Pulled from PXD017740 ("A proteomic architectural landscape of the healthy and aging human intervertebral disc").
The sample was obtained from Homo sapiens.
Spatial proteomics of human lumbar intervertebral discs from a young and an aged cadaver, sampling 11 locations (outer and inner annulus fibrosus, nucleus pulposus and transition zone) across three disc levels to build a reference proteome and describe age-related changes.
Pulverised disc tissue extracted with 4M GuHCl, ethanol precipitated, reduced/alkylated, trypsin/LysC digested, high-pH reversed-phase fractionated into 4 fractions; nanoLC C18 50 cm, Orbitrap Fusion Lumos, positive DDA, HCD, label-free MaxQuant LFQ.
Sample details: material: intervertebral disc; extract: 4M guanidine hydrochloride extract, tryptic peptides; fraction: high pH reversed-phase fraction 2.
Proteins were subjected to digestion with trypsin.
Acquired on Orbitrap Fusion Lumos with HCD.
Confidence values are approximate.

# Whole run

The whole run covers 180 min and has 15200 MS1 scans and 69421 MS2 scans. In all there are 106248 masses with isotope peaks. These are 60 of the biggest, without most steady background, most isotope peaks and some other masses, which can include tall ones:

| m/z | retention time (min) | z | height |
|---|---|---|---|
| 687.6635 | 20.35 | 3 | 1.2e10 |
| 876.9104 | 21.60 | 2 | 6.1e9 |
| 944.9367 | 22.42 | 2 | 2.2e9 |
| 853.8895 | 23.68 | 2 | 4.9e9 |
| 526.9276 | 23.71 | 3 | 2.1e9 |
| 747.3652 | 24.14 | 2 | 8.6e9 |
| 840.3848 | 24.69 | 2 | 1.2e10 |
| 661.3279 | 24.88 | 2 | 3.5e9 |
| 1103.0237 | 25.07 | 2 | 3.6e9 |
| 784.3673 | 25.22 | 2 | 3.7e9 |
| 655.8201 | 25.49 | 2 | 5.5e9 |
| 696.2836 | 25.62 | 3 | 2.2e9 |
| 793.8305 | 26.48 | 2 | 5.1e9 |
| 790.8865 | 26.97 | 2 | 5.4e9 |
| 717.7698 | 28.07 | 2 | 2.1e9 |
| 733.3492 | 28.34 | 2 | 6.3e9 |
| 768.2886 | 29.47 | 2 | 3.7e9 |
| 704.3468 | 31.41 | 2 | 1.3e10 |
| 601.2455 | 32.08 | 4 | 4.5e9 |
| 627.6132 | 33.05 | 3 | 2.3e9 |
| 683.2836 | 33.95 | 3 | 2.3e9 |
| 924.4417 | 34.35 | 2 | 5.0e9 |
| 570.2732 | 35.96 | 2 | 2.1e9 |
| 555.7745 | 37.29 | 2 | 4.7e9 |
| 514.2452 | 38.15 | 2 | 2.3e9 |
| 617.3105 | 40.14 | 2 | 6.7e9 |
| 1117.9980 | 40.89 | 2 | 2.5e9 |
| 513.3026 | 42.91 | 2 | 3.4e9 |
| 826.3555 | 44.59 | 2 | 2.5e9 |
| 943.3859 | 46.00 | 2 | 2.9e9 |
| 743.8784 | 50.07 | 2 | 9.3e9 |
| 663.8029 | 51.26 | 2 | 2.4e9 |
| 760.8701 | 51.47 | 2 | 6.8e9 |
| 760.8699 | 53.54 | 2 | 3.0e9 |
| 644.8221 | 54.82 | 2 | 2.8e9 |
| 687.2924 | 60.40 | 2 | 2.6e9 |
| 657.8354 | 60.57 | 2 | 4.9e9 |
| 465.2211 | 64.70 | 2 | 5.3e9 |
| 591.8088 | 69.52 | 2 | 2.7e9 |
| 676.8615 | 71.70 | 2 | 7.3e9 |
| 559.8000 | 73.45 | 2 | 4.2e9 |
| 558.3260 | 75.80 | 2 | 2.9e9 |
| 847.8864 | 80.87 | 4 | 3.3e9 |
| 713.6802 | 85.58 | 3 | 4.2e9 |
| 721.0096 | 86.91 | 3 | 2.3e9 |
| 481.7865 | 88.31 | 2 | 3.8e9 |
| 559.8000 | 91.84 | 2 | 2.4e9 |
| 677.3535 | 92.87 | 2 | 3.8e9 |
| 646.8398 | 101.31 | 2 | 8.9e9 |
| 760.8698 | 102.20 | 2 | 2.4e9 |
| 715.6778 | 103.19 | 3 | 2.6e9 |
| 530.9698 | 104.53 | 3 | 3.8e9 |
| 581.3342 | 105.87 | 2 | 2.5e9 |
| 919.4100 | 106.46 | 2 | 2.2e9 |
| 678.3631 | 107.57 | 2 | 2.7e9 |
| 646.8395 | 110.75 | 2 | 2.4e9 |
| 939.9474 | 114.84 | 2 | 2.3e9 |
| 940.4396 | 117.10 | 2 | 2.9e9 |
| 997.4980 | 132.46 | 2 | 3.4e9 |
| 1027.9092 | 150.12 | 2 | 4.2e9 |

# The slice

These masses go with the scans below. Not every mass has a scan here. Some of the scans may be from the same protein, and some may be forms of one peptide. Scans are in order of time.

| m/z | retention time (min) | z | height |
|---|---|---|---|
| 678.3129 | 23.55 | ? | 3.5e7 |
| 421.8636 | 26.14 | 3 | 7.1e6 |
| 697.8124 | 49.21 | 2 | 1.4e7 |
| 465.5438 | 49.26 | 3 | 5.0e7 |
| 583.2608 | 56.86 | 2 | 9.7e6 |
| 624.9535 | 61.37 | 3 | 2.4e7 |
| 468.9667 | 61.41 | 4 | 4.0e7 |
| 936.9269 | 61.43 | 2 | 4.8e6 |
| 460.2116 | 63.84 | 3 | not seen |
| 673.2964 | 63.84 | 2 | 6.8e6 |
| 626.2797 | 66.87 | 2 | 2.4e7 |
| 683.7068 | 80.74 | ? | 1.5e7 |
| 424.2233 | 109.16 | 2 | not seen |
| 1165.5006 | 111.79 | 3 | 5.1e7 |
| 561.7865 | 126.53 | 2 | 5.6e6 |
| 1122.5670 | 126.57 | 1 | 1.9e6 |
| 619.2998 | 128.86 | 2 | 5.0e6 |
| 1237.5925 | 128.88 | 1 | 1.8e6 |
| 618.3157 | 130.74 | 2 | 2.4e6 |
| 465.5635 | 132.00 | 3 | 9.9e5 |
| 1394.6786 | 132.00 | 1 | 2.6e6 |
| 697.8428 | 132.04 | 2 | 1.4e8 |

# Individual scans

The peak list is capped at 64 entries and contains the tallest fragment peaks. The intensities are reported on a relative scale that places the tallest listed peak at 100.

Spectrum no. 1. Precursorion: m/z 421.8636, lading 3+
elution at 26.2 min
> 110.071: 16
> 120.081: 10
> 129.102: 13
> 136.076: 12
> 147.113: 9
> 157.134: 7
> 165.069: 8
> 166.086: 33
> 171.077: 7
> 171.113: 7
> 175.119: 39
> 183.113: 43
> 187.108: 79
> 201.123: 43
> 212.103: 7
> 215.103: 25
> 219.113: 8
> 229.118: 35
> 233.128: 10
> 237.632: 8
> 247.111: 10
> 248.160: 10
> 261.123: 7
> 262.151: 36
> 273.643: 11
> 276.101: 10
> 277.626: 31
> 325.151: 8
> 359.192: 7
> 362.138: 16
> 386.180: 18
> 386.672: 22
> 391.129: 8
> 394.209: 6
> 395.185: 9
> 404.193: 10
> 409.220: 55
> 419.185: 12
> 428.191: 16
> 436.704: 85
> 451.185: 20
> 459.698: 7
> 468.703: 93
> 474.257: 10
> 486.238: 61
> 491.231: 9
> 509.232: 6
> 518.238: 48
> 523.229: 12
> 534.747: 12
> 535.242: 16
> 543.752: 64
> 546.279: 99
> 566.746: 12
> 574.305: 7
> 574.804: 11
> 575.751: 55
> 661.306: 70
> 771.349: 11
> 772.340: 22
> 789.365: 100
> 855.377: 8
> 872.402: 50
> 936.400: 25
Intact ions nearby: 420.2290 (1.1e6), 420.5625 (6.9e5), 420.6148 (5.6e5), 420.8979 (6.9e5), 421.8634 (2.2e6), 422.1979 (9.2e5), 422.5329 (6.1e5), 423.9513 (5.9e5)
Top candidate: LDVM[Oxidation]QDHFSR
Certainty: confident
Not ruled out: none in contention
Protein: Clusterin (CLU, P10909)
Explained peaks:
| m/z | ion |
|---|---|
| 110.071 | imm H |
| 120.081 | imm F |
| 175.119 | y1 |
| 187.108 | DV-CO internal |
| 201.123 | a2 |
| 215.103 | DV internal |
| 229.118 | b2 |
| 247.111 | VM[Oxidation] internal |
| 262.151 | y2 |
| 273.643 | y4(2+) |
| 276.101 | M[Oxidation]Q internal |
| 362.138 | DVM[Oxidation] internal |
| 386.180 | y6-H2O(2+) |
| 386.672 | y6-NH3(2+) |
| 391.129 | M[Oxidation]QD internal |
| 395.185 | y6(2+) |
| 409.220 | y3 |
| 419.185 | b7-H2O(2+) |
| 428.191 | b7(2+) |
| 436.704 | y7-CH4SO(2+) |
| 459.698 | y7-H2O(2+) |
| 468.703 | y7(2+) |
| 486.238 | y8-CH4SO(2+) |
| 509.232 | y8-H2O(2+) |
| 518.238 | y8(2+) |
| 543.752 | y9-CH4SO(2+) |
| 546.279 | y4 |
| 566.746 | y9-H2O(2+) |
| 575.751 | y9(2+) |
| 661.306 | y5 |
| 771.349 | y6-H2O |
| 772.340 | y6-NH3 |
| 789.365 | y6 |
| 872.402 | y7-CH4SO |
| 936.400 | y7 |

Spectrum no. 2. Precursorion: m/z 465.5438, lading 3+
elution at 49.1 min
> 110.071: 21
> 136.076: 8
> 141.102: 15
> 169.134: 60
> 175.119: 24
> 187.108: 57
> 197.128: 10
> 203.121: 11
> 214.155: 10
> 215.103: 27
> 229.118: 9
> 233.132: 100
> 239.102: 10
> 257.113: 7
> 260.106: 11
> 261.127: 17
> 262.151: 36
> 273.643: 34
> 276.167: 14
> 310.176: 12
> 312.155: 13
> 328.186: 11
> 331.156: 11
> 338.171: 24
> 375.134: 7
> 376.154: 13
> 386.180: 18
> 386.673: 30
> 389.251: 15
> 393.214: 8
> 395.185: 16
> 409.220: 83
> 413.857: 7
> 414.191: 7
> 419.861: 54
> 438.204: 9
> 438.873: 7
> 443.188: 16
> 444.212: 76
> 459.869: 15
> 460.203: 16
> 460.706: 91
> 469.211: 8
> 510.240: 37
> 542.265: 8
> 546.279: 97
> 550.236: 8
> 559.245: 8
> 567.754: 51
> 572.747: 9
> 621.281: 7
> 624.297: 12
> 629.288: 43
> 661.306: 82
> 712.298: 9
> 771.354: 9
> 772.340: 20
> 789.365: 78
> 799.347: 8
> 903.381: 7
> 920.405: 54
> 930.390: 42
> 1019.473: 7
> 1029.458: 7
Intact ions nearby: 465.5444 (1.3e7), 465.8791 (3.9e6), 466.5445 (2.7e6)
Relative to scan 1, this peptide measures about 131.04 Da heavier. Recurring here: that scan's y1, y2, y3, y4, y4(2+), y5, y6 and y6(2+).
Top candidate: M[Oxidation]LDVMQDHFSR
Certainty: confident
Not ruled out: none in contention
Protein: Clusterin (CLU, P10909)
Explained peaks:
| m/z | ion |
|---|---|
| 110.071 | imm H |
| 175.119 | y1 |
| 187.108 | DV-CO internal |
| 197.128 | b2-CH4SO |
| 215.103 | DV internal |
| 229.118 | LD internal |
| 233.132 | a2 |
| 260.106 | MQ internal |
| 261.127 | b2 |
| 262.151 | y2 |
| 273.643 | y4(2+) |
| 312.155 | b3-CH4SO |
| 328.186 | LDV internal |
| 331.156 | y5(2+) |
| 375.134 | MQD internal |
| 376.154 | b3 |
| 386.180 | y6-H2O(2+) |
| 386.673 | y6-NH3(2+) |
| 395.185 | y6(2+) |
| 409.220 | y3 |
| 444.212 | p-CH4SO(3+) |
| 459.869 | p-NH3(3+) |
| 460.203 | p-NH3(3+) isotope |
| 460.706 | y7(2+) |
| 510.240 | y8(2+) |
| 542.265 | b5-CH4SO |
| 546.279 | y4 |
| 559.245 | y9-NH3(2+) |
| 567.754 | y9(2+) |
| 624.297 | y10(2+) |
| 661.306 | y5 |
| 771.354 | y6-H2O |
| 772.340 | y6-NH3 |
| 789.365 | y6 |
| 903.381 | y7-NH3 |
| 920.405 | y7 |
| 1019.473 | y8 |

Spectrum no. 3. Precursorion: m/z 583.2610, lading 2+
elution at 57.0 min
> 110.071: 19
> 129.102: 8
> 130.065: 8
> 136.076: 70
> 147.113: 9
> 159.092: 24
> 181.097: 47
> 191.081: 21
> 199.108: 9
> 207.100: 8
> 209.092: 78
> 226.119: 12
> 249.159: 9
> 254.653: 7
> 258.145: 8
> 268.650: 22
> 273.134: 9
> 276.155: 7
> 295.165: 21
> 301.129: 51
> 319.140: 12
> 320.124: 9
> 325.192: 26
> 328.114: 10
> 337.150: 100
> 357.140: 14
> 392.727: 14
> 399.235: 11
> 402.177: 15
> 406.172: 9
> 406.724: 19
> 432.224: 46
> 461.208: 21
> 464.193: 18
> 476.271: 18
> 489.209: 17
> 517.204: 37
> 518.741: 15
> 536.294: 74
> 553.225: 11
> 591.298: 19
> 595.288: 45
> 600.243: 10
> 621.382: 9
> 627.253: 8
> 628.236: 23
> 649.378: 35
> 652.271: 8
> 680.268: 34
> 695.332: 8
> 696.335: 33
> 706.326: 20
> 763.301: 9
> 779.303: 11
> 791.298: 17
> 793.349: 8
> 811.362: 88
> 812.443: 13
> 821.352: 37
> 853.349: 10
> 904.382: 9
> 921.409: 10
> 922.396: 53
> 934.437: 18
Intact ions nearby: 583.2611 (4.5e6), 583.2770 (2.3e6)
Top candidate: EPQDTYHYL
Certainty: confident
Not ruled out: none in contention
Protein: Clusterin (CLU, P10909)
Explained peaks:
| m/z | ion |
|---|---|
| 110.071 | imm H |
| 136.076 | imm Y |
| 199.108 | a2 |
| 209.092 | b2-H2O |
| 226.119 | PQ internal |
| 273.134 | YH-CO internal |
| 295.165 | y2 |
| 301.129 | YH internal |
| 337.150 | b3-H2O |
| 402.177 | TYH internal |
| 432.224 | y3 |
| 461.208 | y7-H2O(2+) |
| 464.193 | YHY internal |
| 517.204 | DTYH internal |
| 518.741 | y8(2+) |
| 553.225 | b5-H2O |
| 595.288 | y4 |
| 696.335 | y5 |
| 793.349 | y6-H2O |
| 811.362 | y6 |
| 853.349 | b7-H2O |
| 921.409 | y7-H2O |
| 922.396 | y7-NH3 |

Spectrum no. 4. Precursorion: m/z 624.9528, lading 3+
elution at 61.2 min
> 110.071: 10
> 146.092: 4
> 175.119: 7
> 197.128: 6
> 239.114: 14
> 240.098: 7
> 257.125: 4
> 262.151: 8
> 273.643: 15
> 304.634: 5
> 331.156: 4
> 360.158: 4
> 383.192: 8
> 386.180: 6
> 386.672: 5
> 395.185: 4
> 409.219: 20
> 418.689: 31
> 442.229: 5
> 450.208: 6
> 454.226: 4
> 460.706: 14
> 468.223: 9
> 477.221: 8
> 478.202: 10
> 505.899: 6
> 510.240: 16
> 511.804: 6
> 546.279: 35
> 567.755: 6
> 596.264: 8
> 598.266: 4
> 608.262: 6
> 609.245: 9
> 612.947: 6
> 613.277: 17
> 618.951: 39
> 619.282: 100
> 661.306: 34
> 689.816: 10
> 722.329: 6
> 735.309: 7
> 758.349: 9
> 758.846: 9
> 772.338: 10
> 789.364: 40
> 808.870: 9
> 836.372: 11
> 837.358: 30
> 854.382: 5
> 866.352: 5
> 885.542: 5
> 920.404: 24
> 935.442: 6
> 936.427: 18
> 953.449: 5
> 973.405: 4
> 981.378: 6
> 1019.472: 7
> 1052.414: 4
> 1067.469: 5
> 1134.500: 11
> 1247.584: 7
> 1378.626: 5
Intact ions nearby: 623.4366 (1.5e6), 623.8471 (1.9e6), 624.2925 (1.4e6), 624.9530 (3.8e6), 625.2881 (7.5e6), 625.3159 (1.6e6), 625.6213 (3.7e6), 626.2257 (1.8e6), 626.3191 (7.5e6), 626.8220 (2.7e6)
Against scan 2, the neutral mass is about 478.23 Da heavier. The peaks in common include that scan's y5(2+), y6, y6(2+), y7, y7(2+), y8, y8(2+) and y9(2+). Moved by the same mass: scan 2's b3 to 854.382 (b7 here).
Top candidate: QQTHMLDVMQDHFSR
Certainty: confident
Not ruled out: none in contention
Protein: Clusterin (CLU, P10909)
Explained peaks:
| m/z | ion |
|---|---|
| 110.071 | imm H |
| 175.119 | y1 |
| 239.114 | b2-H2O |
| 240.098 | b2-NH3 |
| 257.125 | b2 |
| 262.151 | y2 |
| 273.643 | y4(2+) |
| 304.634 | b5-H2O(2+) |
| 331.156 | y5(2+) |
| 360.158 | MLD internal |
| 386.180 | y6-H2O(2+) |
| 386.672 | y6-NH3(2+) |
| 395.185 | y6(2+) |
| 409.219 | y3 |
| 418.689 | b7-H2O(2+) |
| 460.706 | y7(2+) |
| 468.223 | b8-H2O(2+) |
| 478.202 | b4-NH3 |
| 505.899 | y12(3+) |
| 510.240 | y8(2+) |
| 546.279 | y4 |
| 567.755 | y9(2+) |
| 598.266 | b10-NH3(2+) |
| 608.262 | b5-H2O |
| 609.245 | b5-NH3 |
| 618.951 | p-H2O(3+) |
| 619.282 | p-NH3(3+) |
| 661.306 | y5 |
| 689.816 | y11(2+) |
| 722.329 | b6-NH3 |
| 758.349 | y12(2+) |
| 758.846 | y12(2+) isotope |
| 772.338 | y6-NH3 |
| 789.364 | y6 |
| 808.870 | y13(2+) |
| 836.372 | b7-H2O |
| 837.358 | b7-NH3 |
| 854.382 | b7 |
| 920.404 | y7 |
| 935.442 | b8-H2O |
| 936.427 | b8-NH3 |
| 953.449 | b8 |
| 1019.472 | y8 |
| 1067.469 | b9-NH3 |
| 1134.500 | y9 |
| 1247.584 | y10 |
| 1378.626 | y11 |

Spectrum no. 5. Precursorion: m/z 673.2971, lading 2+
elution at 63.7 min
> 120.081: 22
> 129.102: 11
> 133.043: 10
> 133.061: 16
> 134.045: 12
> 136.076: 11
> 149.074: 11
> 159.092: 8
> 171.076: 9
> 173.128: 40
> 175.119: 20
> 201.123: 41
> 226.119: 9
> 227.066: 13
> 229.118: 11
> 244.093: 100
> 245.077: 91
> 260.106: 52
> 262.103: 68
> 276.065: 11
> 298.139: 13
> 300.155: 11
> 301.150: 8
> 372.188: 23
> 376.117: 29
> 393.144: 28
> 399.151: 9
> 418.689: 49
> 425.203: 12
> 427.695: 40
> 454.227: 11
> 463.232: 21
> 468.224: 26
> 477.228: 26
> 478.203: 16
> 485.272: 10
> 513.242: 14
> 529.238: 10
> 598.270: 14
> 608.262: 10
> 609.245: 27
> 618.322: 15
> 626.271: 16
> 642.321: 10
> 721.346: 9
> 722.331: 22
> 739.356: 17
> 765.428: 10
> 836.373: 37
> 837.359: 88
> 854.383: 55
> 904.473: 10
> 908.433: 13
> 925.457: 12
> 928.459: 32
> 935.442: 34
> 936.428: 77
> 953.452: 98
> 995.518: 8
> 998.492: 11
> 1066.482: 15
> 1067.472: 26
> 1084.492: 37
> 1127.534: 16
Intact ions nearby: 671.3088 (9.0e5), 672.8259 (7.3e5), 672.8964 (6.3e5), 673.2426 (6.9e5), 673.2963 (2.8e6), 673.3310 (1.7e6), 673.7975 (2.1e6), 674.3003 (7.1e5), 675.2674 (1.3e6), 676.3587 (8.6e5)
Against scan 4, the neutral mass is about 527.26 Da lighter. The peaks in common include scan 4's b7 and b8. Shifted by that mass: that scan's y5 to 134.045 (y1 here), y6 to 262.103 (y2 here), y7 to 393.144 (y3 here).
Top candidate: QQTHMLDVMQD
Certainty: confident
Not ruled out: none in contention
Protein: Clusterin (CLU, P10909)
Explained peaks:
| m/z | ion |
|---|---|
| 134.045 | y1 |
| 201.123 | LD-CO internal |
| 229.118 | LD internal |
| 244.093 | y2-H2O |
| 245.077 | y2-NH3 |
| 260.106 | MQ internal |
| 262.103 | y2 |
| 376.117 | y3-NH3 |
| 393.144 | y3 |
| 418.689 | b7-H2O(2+) |
| 427.695 | b7(2+) |
| 468.224 | b8-H2O(2+) |
| 477.228 | b8(2+) |
| 478.203 | b4-NH3 |
| 598.270 | b10-NH3(2+) |
| 608.262 | b5-H2O |
| 609.245 | b5-NH3 |
| 626.271 | b5 |
| 721.346 | b6-H2O |
| 722.331 | b6-NH3 |
| 739.356 | b6 |
| 836.373 | b7-H2O |
| 837.359 | b7-NH3 |
| 854.383 | b7 |
| 925.457 | a8 |
| 935.442 | b8-H2O |
| 936.428 | b8-NH3 |
| 953.452 | b8 |
| 1066.482 | b9-H2O |
| 1067.472 | b9-NH3 |
| 1084.492 | b9 |

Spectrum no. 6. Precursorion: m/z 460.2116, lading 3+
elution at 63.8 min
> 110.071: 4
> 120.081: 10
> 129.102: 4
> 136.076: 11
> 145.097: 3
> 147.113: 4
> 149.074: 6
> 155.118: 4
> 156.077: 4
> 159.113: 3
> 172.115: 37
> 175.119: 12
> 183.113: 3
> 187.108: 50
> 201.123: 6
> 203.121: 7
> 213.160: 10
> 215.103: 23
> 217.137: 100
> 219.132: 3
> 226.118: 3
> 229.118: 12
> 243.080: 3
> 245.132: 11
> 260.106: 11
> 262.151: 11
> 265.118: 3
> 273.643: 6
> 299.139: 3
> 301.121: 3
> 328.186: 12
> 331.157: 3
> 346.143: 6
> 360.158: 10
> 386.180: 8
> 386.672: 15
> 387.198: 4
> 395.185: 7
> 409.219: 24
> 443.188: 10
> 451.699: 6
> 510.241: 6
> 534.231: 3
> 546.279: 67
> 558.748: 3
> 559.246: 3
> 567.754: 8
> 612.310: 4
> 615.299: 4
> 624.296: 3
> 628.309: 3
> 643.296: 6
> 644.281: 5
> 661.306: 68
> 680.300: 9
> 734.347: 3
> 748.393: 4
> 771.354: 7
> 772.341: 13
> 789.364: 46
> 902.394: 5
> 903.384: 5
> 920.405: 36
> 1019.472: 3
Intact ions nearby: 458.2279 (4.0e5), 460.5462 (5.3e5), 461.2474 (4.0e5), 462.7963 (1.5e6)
Relative to scan 2, the neutral mass is about 16.00 Da lighter. Shared peaks include scan 2's y5(2+), y6, y6(2+), y7, y8, y8(2+), y9(2+) and y10(2+). Moved by the same mass: that scan's b2 to 245.132, b3 to 360.158.
Top candidate: MLDVMQDHFSR
Certainty: confident
Not ruled out: none in contention
Protein: Clusterin (CLU, P10909)
Explained peaks:
| m/z | ion |
|---|---|
| 110.071 | imm H |
| 120.081 | imm F |
| 175.119 | y1 |
| 187.108 | DV-CO internal |
| 201.123 | LD-CO internal |
| 215.103 | DV internal |
| 217.137 | a2 |
| 229.118 | LD internal |
| 245.132 | b2 |
| 260.106 | MQ internal |
| 262.151 | y2 |
| 273.643 | y4(2+) |
| 328.186 | LDV internal |
| 331.157 | y5(2+) |
| 346.143 | DVM internal |
| 360.158 | b3 |
| 386.180 | y6-H2O(2+) |
| 386.672 | y6-NH3(2+) |
| 395.185 | y6(2+) |
| 409.219 | y3 |
| 451.699 | y7-H2O(2+) |
| 510.241 | y8(2+) |
| 546.279 | y4 |
| 558.748 | y9-H2O(2+) |
| 559.246 | b9(2+) |
| 567.754 | y9(2+) |
| 624.296 | y10(2+) |
| 643.296 | y5-H2O |
| 644.281 | y5-NH3 |
| 661.306 | y5 |
| 771.354 | y6-H2O |
| 772.341 | y6-NH3 |
| 789.364 | y6 |
| 902.394 | y7-H2O |
| 903.384 | y7-NH3 |
| 920.405 | y7 |
| 1019.472 | y8 |

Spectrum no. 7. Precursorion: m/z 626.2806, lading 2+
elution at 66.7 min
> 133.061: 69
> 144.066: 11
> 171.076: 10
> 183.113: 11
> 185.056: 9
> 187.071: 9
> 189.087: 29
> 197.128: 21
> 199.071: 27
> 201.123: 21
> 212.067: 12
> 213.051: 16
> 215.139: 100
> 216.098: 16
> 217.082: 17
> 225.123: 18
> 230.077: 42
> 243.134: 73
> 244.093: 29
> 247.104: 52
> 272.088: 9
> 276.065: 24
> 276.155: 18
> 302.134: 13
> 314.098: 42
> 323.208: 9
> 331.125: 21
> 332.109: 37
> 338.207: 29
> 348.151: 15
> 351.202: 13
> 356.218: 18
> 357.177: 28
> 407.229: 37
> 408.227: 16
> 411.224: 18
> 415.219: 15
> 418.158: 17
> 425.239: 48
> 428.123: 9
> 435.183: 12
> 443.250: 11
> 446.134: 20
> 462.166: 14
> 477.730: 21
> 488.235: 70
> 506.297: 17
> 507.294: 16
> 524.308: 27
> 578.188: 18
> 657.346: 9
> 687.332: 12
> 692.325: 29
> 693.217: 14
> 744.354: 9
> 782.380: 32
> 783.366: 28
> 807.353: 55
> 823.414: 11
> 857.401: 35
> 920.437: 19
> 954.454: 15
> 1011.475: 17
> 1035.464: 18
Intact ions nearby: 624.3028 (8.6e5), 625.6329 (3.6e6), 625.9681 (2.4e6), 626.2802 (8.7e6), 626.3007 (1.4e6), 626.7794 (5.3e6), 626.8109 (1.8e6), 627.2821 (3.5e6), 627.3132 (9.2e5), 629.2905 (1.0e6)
Top candidate: EILSVDC[Carbamidomethyl]STNN
Certainty: confident
Not ruled out: none in contention
Protein: Clusterin (CLU, P10909)
Explained peaks:
| m/z | ion |
|---|---|
| 133.061 | y1 |
| 215.139 | a2 |
| 225.123 | b2-H2O |
| 230.077 | y2-NH3 |
| 243.134 | b2 |
| 247.104 | y2 |
| 302.134 | SVD internal |
| 331.125 | y3-NH3 |
| 338.207 | b3-H2O |
| 348.151 | y3 |
| 356.218 | b3 |
| 415.219 | LSVD internal |
| 418.158 | y4-NH3 |
| 425.239 | b4-H2O |
| 435.183 | y4 |
| 443.250 | b4 |
| 462.166 | SVDC[Carbamidomethyl] internal |
| 524.308 | b5-H2O |
| 578.188 | y5-NH3 |
| 657.346 | b6 |
| 693.217 | y6-NH3 |

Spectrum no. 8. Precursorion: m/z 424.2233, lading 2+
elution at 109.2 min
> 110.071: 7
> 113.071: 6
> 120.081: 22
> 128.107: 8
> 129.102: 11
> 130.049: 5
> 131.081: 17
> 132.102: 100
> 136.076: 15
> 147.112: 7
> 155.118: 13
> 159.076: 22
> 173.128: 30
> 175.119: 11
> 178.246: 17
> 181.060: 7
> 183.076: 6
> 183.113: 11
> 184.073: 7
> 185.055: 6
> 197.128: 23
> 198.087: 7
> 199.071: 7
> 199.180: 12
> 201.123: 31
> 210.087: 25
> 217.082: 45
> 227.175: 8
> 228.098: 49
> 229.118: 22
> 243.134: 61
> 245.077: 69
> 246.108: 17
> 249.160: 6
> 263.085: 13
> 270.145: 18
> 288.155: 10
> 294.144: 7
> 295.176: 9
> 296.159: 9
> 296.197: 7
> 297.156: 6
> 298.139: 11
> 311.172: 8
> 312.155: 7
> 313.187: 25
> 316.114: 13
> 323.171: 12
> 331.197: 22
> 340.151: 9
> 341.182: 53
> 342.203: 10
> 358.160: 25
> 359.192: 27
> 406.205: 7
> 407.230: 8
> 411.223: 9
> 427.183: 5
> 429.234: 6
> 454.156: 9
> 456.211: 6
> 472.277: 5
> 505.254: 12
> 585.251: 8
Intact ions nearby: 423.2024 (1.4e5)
Top candidate: ASSIIDEL
Certainty: fairly confident
Not ruled out: none in contention
Protein: Clusterin (CLU, P10909)
Explained peaks:
| m/z | ion |
|---|---|
| 131.081 | a2 |
| 132.102 | y1 |
| 159.076 | b2 |
| 228.098 | b3-H2O |
| 243.134 | y2-H2O |
| 246.108 | b3 |
| 270.145 | SSI-H2O internal |
| 288.155 | SSI internal |
| 331.197 | a4 |
| 341.182 | b4-H2O |
| 342.203 | IID internal |
| 358.160 | y3-H2O |
| 359.192 | b4 |
| 429.234 | SIID internal |
| 472.277 | b5 |

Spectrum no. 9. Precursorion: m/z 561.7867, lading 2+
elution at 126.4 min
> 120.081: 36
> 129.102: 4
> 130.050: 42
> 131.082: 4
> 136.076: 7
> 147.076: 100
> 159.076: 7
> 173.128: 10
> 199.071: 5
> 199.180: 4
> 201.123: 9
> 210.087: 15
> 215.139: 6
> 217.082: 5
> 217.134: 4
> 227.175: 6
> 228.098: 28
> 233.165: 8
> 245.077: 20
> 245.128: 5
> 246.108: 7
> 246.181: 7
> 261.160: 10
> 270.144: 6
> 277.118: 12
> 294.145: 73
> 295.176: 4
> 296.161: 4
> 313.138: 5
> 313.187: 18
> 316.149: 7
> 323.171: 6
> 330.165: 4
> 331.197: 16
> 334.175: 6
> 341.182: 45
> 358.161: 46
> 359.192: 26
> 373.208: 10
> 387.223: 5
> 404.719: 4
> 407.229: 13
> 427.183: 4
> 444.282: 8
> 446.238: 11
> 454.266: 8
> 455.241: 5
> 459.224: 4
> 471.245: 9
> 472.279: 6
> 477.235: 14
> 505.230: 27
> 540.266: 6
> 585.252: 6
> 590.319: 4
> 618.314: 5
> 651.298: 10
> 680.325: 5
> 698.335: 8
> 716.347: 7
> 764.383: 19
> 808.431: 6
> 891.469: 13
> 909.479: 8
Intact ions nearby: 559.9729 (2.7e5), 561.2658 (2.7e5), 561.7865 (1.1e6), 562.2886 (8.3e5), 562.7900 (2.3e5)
Against scan 8, this peptide measures about 275.13 Da heavier. Shared peaks include scan 8's b2, b3, b4 and b5. Shifted by that mass: scan 8's y1 to 407.229 (y3 here).
Top candidate: ASSIIDELFQ
Certainty: confident
Not ruled out: none in contention
Protein: Clusterin (CLU, P10909)
Explained peaks:
| m/z | ion |
|---|---|
| 120.081 | imm F |
| 130.050 | y1-NH3 |
| 131.082 | a2 |
| 147.076 | y1 |
| 159.076 | b2 |
| 173.128 | SI-CO internal |
| 199.180 | II-CO internal |
| 201.123 | SI internal |
| 217.082 | DE-CO internal |
| 227.175 | II internal |
| 228.098 | b3-H2O |
| 233.165 | LF-CO internal |
| 245.077 | DE internal |
| 246.108 | b3 |
| 261.160 | LF internal |
| 277.118 | y2-NH3 |
| 294.145 | y2 |
| 331.197 | a4 |
| 341.182 | b4-H2O |
| 358.161 | IDE internal |
| 359.192 | b4 |
| 407.229 | y3 |
| 444.282 | a5 |
| 454.266 | b5-H2O |
| 471.245 | IIDE internal |
| 472.279 | b5 |
| 505.230 | DELF internal |
| 651.298 | y5 |
| 698.335 | b7-H2O |
| 716.347 | b7 |
| 764.383 | y6 |

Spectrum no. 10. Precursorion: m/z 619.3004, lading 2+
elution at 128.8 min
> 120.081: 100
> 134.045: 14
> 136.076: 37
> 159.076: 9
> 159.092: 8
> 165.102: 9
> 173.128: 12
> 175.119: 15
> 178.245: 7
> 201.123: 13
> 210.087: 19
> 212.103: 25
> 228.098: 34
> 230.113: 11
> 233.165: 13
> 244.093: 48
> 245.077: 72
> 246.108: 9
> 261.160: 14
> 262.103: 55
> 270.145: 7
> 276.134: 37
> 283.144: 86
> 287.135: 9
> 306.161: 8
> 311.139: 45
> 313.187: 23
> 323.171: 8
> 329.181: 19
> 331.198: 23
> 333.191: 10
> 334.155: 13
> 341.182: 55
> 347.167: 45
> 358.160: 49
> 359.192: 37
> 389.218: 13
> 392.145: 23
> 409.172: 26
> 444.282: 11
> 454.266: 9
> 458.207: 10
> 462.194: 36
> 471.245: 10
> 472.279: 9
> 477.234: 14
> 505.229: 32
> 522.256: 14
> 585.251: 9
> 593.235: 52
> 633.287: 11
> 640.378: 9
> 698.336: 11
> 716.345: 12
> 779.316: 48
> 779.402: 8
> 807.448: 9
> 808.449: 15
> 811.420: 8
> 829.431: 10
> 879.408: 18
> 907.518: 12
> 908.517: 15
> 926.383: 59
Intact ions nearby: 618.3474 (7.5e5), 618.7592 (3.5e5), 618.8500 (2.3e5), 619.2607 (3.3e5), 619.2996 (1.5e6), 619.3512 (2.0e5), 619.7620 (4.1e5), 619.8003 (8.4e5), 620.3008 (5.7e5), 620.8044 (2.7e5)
Against scan 9, the neutral mass is about 115.03 Da heavier. The peaks in common include scan 9's b2, b3, b4, b5 and b7. Shifted by that mass: scan 9's y1 to 262.103 (y2 here), y2 to 409.172 (y3 here), y3 to 522.256 (y4 here), y6 to 879.408 (y7 here).
Top candidate: ASSIIDELFQD
Certainty: confident
Not ruled out: none in contention
Protein: Clusterin (CLU, P10909)
Explained peaks:
| m/z | ion |
|---|---|
| 120.081 | imm F |
| 134.045 | y1 |
| 159.076 | b2 |
| 173.128 | SI-CO internal |
| 201.123 | SI internal |
| 228.098 | b3-H2O |
| 233.165 | LF-CO internal |
| 244.093 | y2-H2O |
| 245.077 | y2-NH3 |
| 246.108 | b3 |
| 261.160 | LF internal |
| 262.103 | y2 |
| 276.134 | FQ internal |
| 331.198 | a4 |
| 341.182 | b4-H2O |
| 358.160 | IDE internal |
| 359.192 | b4 |
| 389.218 | LFQ internal |
| 392.145 | y3-NH3 |
| 409.172 | y3 |
| 444.282 | a5 |
| 454.266 | b5-H2O |
| 471.245 | IIDE internal |
| 472.279 | b5 |
| 505.229 | y4-NH3 |
| 522.256 | y4 |
| 633.287 | y5-H2O |
| 698.336 | b7-H2O |
| 716.345 | b7 |
| 811.420 | b8-H2O |
| 829.431 | b8 |
| 879.408 | y7 |

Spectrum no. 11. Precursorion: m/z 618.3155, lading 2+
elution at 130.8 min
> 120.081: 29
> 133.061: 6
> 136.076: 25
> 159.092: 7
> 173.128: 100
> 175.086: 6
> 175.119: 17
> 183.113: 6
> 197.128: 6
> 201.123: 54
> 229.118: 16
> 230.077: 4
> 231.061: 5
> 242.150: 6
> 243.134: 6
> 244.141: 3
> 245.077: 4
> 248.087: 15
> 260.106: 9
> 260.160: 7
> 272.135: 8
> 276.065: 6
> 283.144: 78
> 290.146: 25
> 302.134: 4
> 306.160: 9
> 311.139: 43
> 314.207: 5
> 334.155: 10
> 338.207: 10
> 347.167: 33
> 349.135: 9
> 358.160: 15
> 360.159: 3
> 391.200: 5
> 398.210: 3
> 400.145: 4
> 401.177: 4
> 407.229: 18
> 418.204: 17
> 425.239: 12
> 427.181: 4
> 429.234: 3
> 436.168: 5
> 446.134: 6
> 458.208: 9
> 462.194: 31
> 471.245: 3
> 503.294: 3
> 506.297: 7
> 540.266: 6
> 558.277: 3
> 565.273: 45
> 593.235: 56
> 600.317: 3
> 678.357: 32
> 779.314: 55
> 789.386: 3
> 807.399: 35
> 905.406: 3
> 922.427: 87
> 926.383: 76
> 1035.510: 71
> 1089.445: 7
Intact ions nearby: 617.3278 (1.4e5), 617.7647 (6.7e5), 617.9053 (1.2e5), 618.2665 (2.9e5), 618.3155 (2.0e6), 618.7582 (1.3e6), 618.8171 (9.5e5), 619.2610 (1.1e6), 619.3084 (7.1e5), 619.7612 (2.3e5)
Top candidate: SIIDELFQDR
Certainty: confident
Not ruled out: none in contention
Protein: Clusterin (CLU, P10909)
Explained peaks:
| m/z | ion |
|---|---|
| 120.081 | imm F |
| 173.128 | a2 |
| 175.119 | y1 |
| 183.113 | b2-H2O |
| 201.123 | b2 |
| 229.118 | ID internal |
| 243.134 | EL internal |
| 245.077 | DE internal |
| 272.135 | y2-H2O |
| 290.146 | y2 |
| 314.207 | b3 |
| 358.160 | IDE internal |
| 401.177 | y3-NH3 |
| 418.204 | y3 |
| 429.234 | b4 |
| 471.245 | IIDE internal |
| 540.266 | b5-H2O |
| 558.277 | b5 |
| 565.273 | y4 |
| 678.357 | y5 |
| 789.386 | y6-H2O |
| 807.399 | y6 |
| 905.406 | y7-NH3 |
| 922.427 | y7 |
| 1035.510 | y8 |

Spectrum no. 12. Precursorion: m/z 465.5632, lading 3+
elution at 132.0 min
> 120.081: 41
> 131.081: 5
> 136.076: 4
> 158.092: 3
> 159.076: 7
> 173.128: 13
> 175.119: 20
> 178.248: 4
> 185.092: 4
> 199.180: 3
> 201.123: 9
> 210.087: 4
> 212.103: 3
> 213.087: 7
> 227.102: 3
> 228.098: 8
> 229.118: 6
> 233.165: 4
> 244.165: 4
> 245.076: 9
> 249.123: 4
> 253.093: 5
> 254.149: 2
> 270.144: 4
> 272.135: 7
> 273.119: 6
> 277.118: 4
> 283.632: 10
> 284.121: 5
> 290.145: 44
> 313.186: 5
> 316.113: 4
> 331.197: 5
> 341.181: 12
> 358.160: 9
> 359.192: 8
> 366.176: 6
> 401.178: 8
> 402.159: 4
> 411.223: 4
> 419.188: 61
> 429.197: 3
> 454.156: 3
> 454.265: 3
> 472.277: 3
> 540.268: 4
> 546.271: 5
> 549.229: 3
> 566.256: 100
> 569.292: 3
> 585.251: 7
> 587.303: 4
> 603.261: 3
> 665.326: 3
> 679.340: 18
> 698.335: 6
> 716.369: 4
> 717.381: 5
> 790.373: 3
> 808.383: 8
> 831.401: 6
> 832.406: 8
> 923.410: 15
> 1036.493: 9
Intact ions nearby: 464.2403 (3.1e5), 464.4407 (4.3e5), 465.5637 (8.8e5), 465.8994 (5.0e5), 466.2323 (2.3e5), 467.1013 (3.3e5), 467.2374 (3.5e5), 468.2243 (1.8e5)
Against scan 10, this peptide measures about 157.08 Da heavier. Shared peaks include that scan's b2, b4 and b5. Shifted by that mass: that scan's y2 to 419.188 (y3 here), y3 to 566.256 (y4 here), y4 to 679.340 (y5 here), y7 to 1036.493 (y8 here).
Top candidate: ASSIIDELFQ[Deamidated]DR
Certainty: confident
Not ruled out: none in contention
Protein: Clusterin (CLU, P10909)
Explained peaks:
| m/z | ion |
|---|---|
| 120.081 | imm F |
| 131.081 | a2 |
| 158.092 | y1-NH3 |
| 159.076 | b2 |
| 173.128 | SI-CO internal |
| 175.119 | y1 |
| 201.123 | SI internal |
| 228.098 | b3-H2O |
| 229.118 | ID internal |
| 245.076 | DE internal |
| 249.123 | FQ[Deamidated]-CO internal |
| 272.135 | y2-H2O |
| 273.119 | y2-NH3 |
| 277.118 | FQ[Deamidated] internal |
| 283.632 | y4(2+) |
| 290.145 | y2 |
| 331.197 | a4 |
| 341.181 | b4-H2O |
| 358.160 | IDE internal |
| 359.192 | b4 |
| 401.178 | y3-H2O |
| 402.159 | y3-NH3 |
| 419.188 | y3 |
| 454.265 | b5-H2O |
| 472.277 | b5 |
| 549.229 | y4-NH3 |
| 566.256 | y4 |
| 569.292 | b6-H2O |
| 587.303 | b6 |
| 679.340 | y5 |
| 698.335 | b7-H2O |
| 790.373 | y6-H2O |
| 808.383 | y6 |
| 923.410 | y7 |
| 1036.493 | y8 |

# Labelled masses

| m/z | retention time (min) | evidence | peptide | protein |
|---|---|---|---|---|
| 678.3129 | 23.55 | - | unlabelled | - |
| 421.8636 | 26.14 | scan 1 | LDVM[Oxidation]QDHFSR | CLU |
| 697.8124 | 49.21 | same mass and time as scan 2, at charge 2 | M[Oxidation]LDVMQDHFSR | CLU |
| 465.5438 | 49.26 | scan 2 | M[Oxidation]LDVMQDHFSR | CLU |
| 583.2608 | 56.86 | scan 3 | EPQDTYHYL | CLU |
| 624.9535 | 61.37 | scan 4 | QQTHMLDVMQDHFSR | CLU |
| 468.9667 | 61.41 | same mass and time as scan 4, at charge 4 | QQTHMLDVMQDHFSR | CLU |
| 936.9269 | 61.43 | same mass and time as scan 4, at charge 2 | QQTHMLDVMQDHFSR | CLU |
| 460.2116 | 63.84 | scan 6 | MLDVMQDHFSR | CLU |
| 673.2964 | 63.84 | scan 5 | QQTHMLDVMQD | CLU |
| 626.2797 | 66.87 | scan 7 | EILSVDC[Carbamidomethyl]STNN | CLU |
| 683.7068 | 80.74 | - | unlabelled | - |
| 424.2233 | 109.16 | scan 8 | ASSIIDEL | CLU |
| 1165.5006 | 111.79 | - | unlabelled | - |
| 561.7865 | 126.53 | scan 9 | ASSIIDELFQ | CLU |
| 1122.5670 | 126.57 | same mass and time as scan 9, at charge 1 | ASSIIDELFQ | CLU |
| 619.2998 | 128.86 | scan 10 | ASSIIDELFQD | CLU |
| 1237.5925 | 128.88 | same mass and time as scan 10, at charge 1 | ASSIIDELFQD | CLU |
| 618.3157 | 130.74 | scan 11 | SIIDELFQDR | CLU |
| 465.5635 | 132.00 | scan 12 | ASSIIDELFQ[Deamidated]DR | CLU |
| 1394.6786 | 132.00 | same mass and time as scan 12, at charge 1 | ASSIIDELFQ[Deamidated]DR | CLU |
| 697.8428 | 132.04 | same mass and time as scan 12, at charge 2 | ASSIIDELFQ[Deamidated]DR | CLU |

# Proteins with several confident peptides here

- Scans 1, 2, 3, 4, 5, 6, 7, 8, 9, 10, 11 and 12: 11 peptides of Clusterin (CLU, P10909). These scans cover residues 168-194, 199-207 and 307-317 of its 449 residues.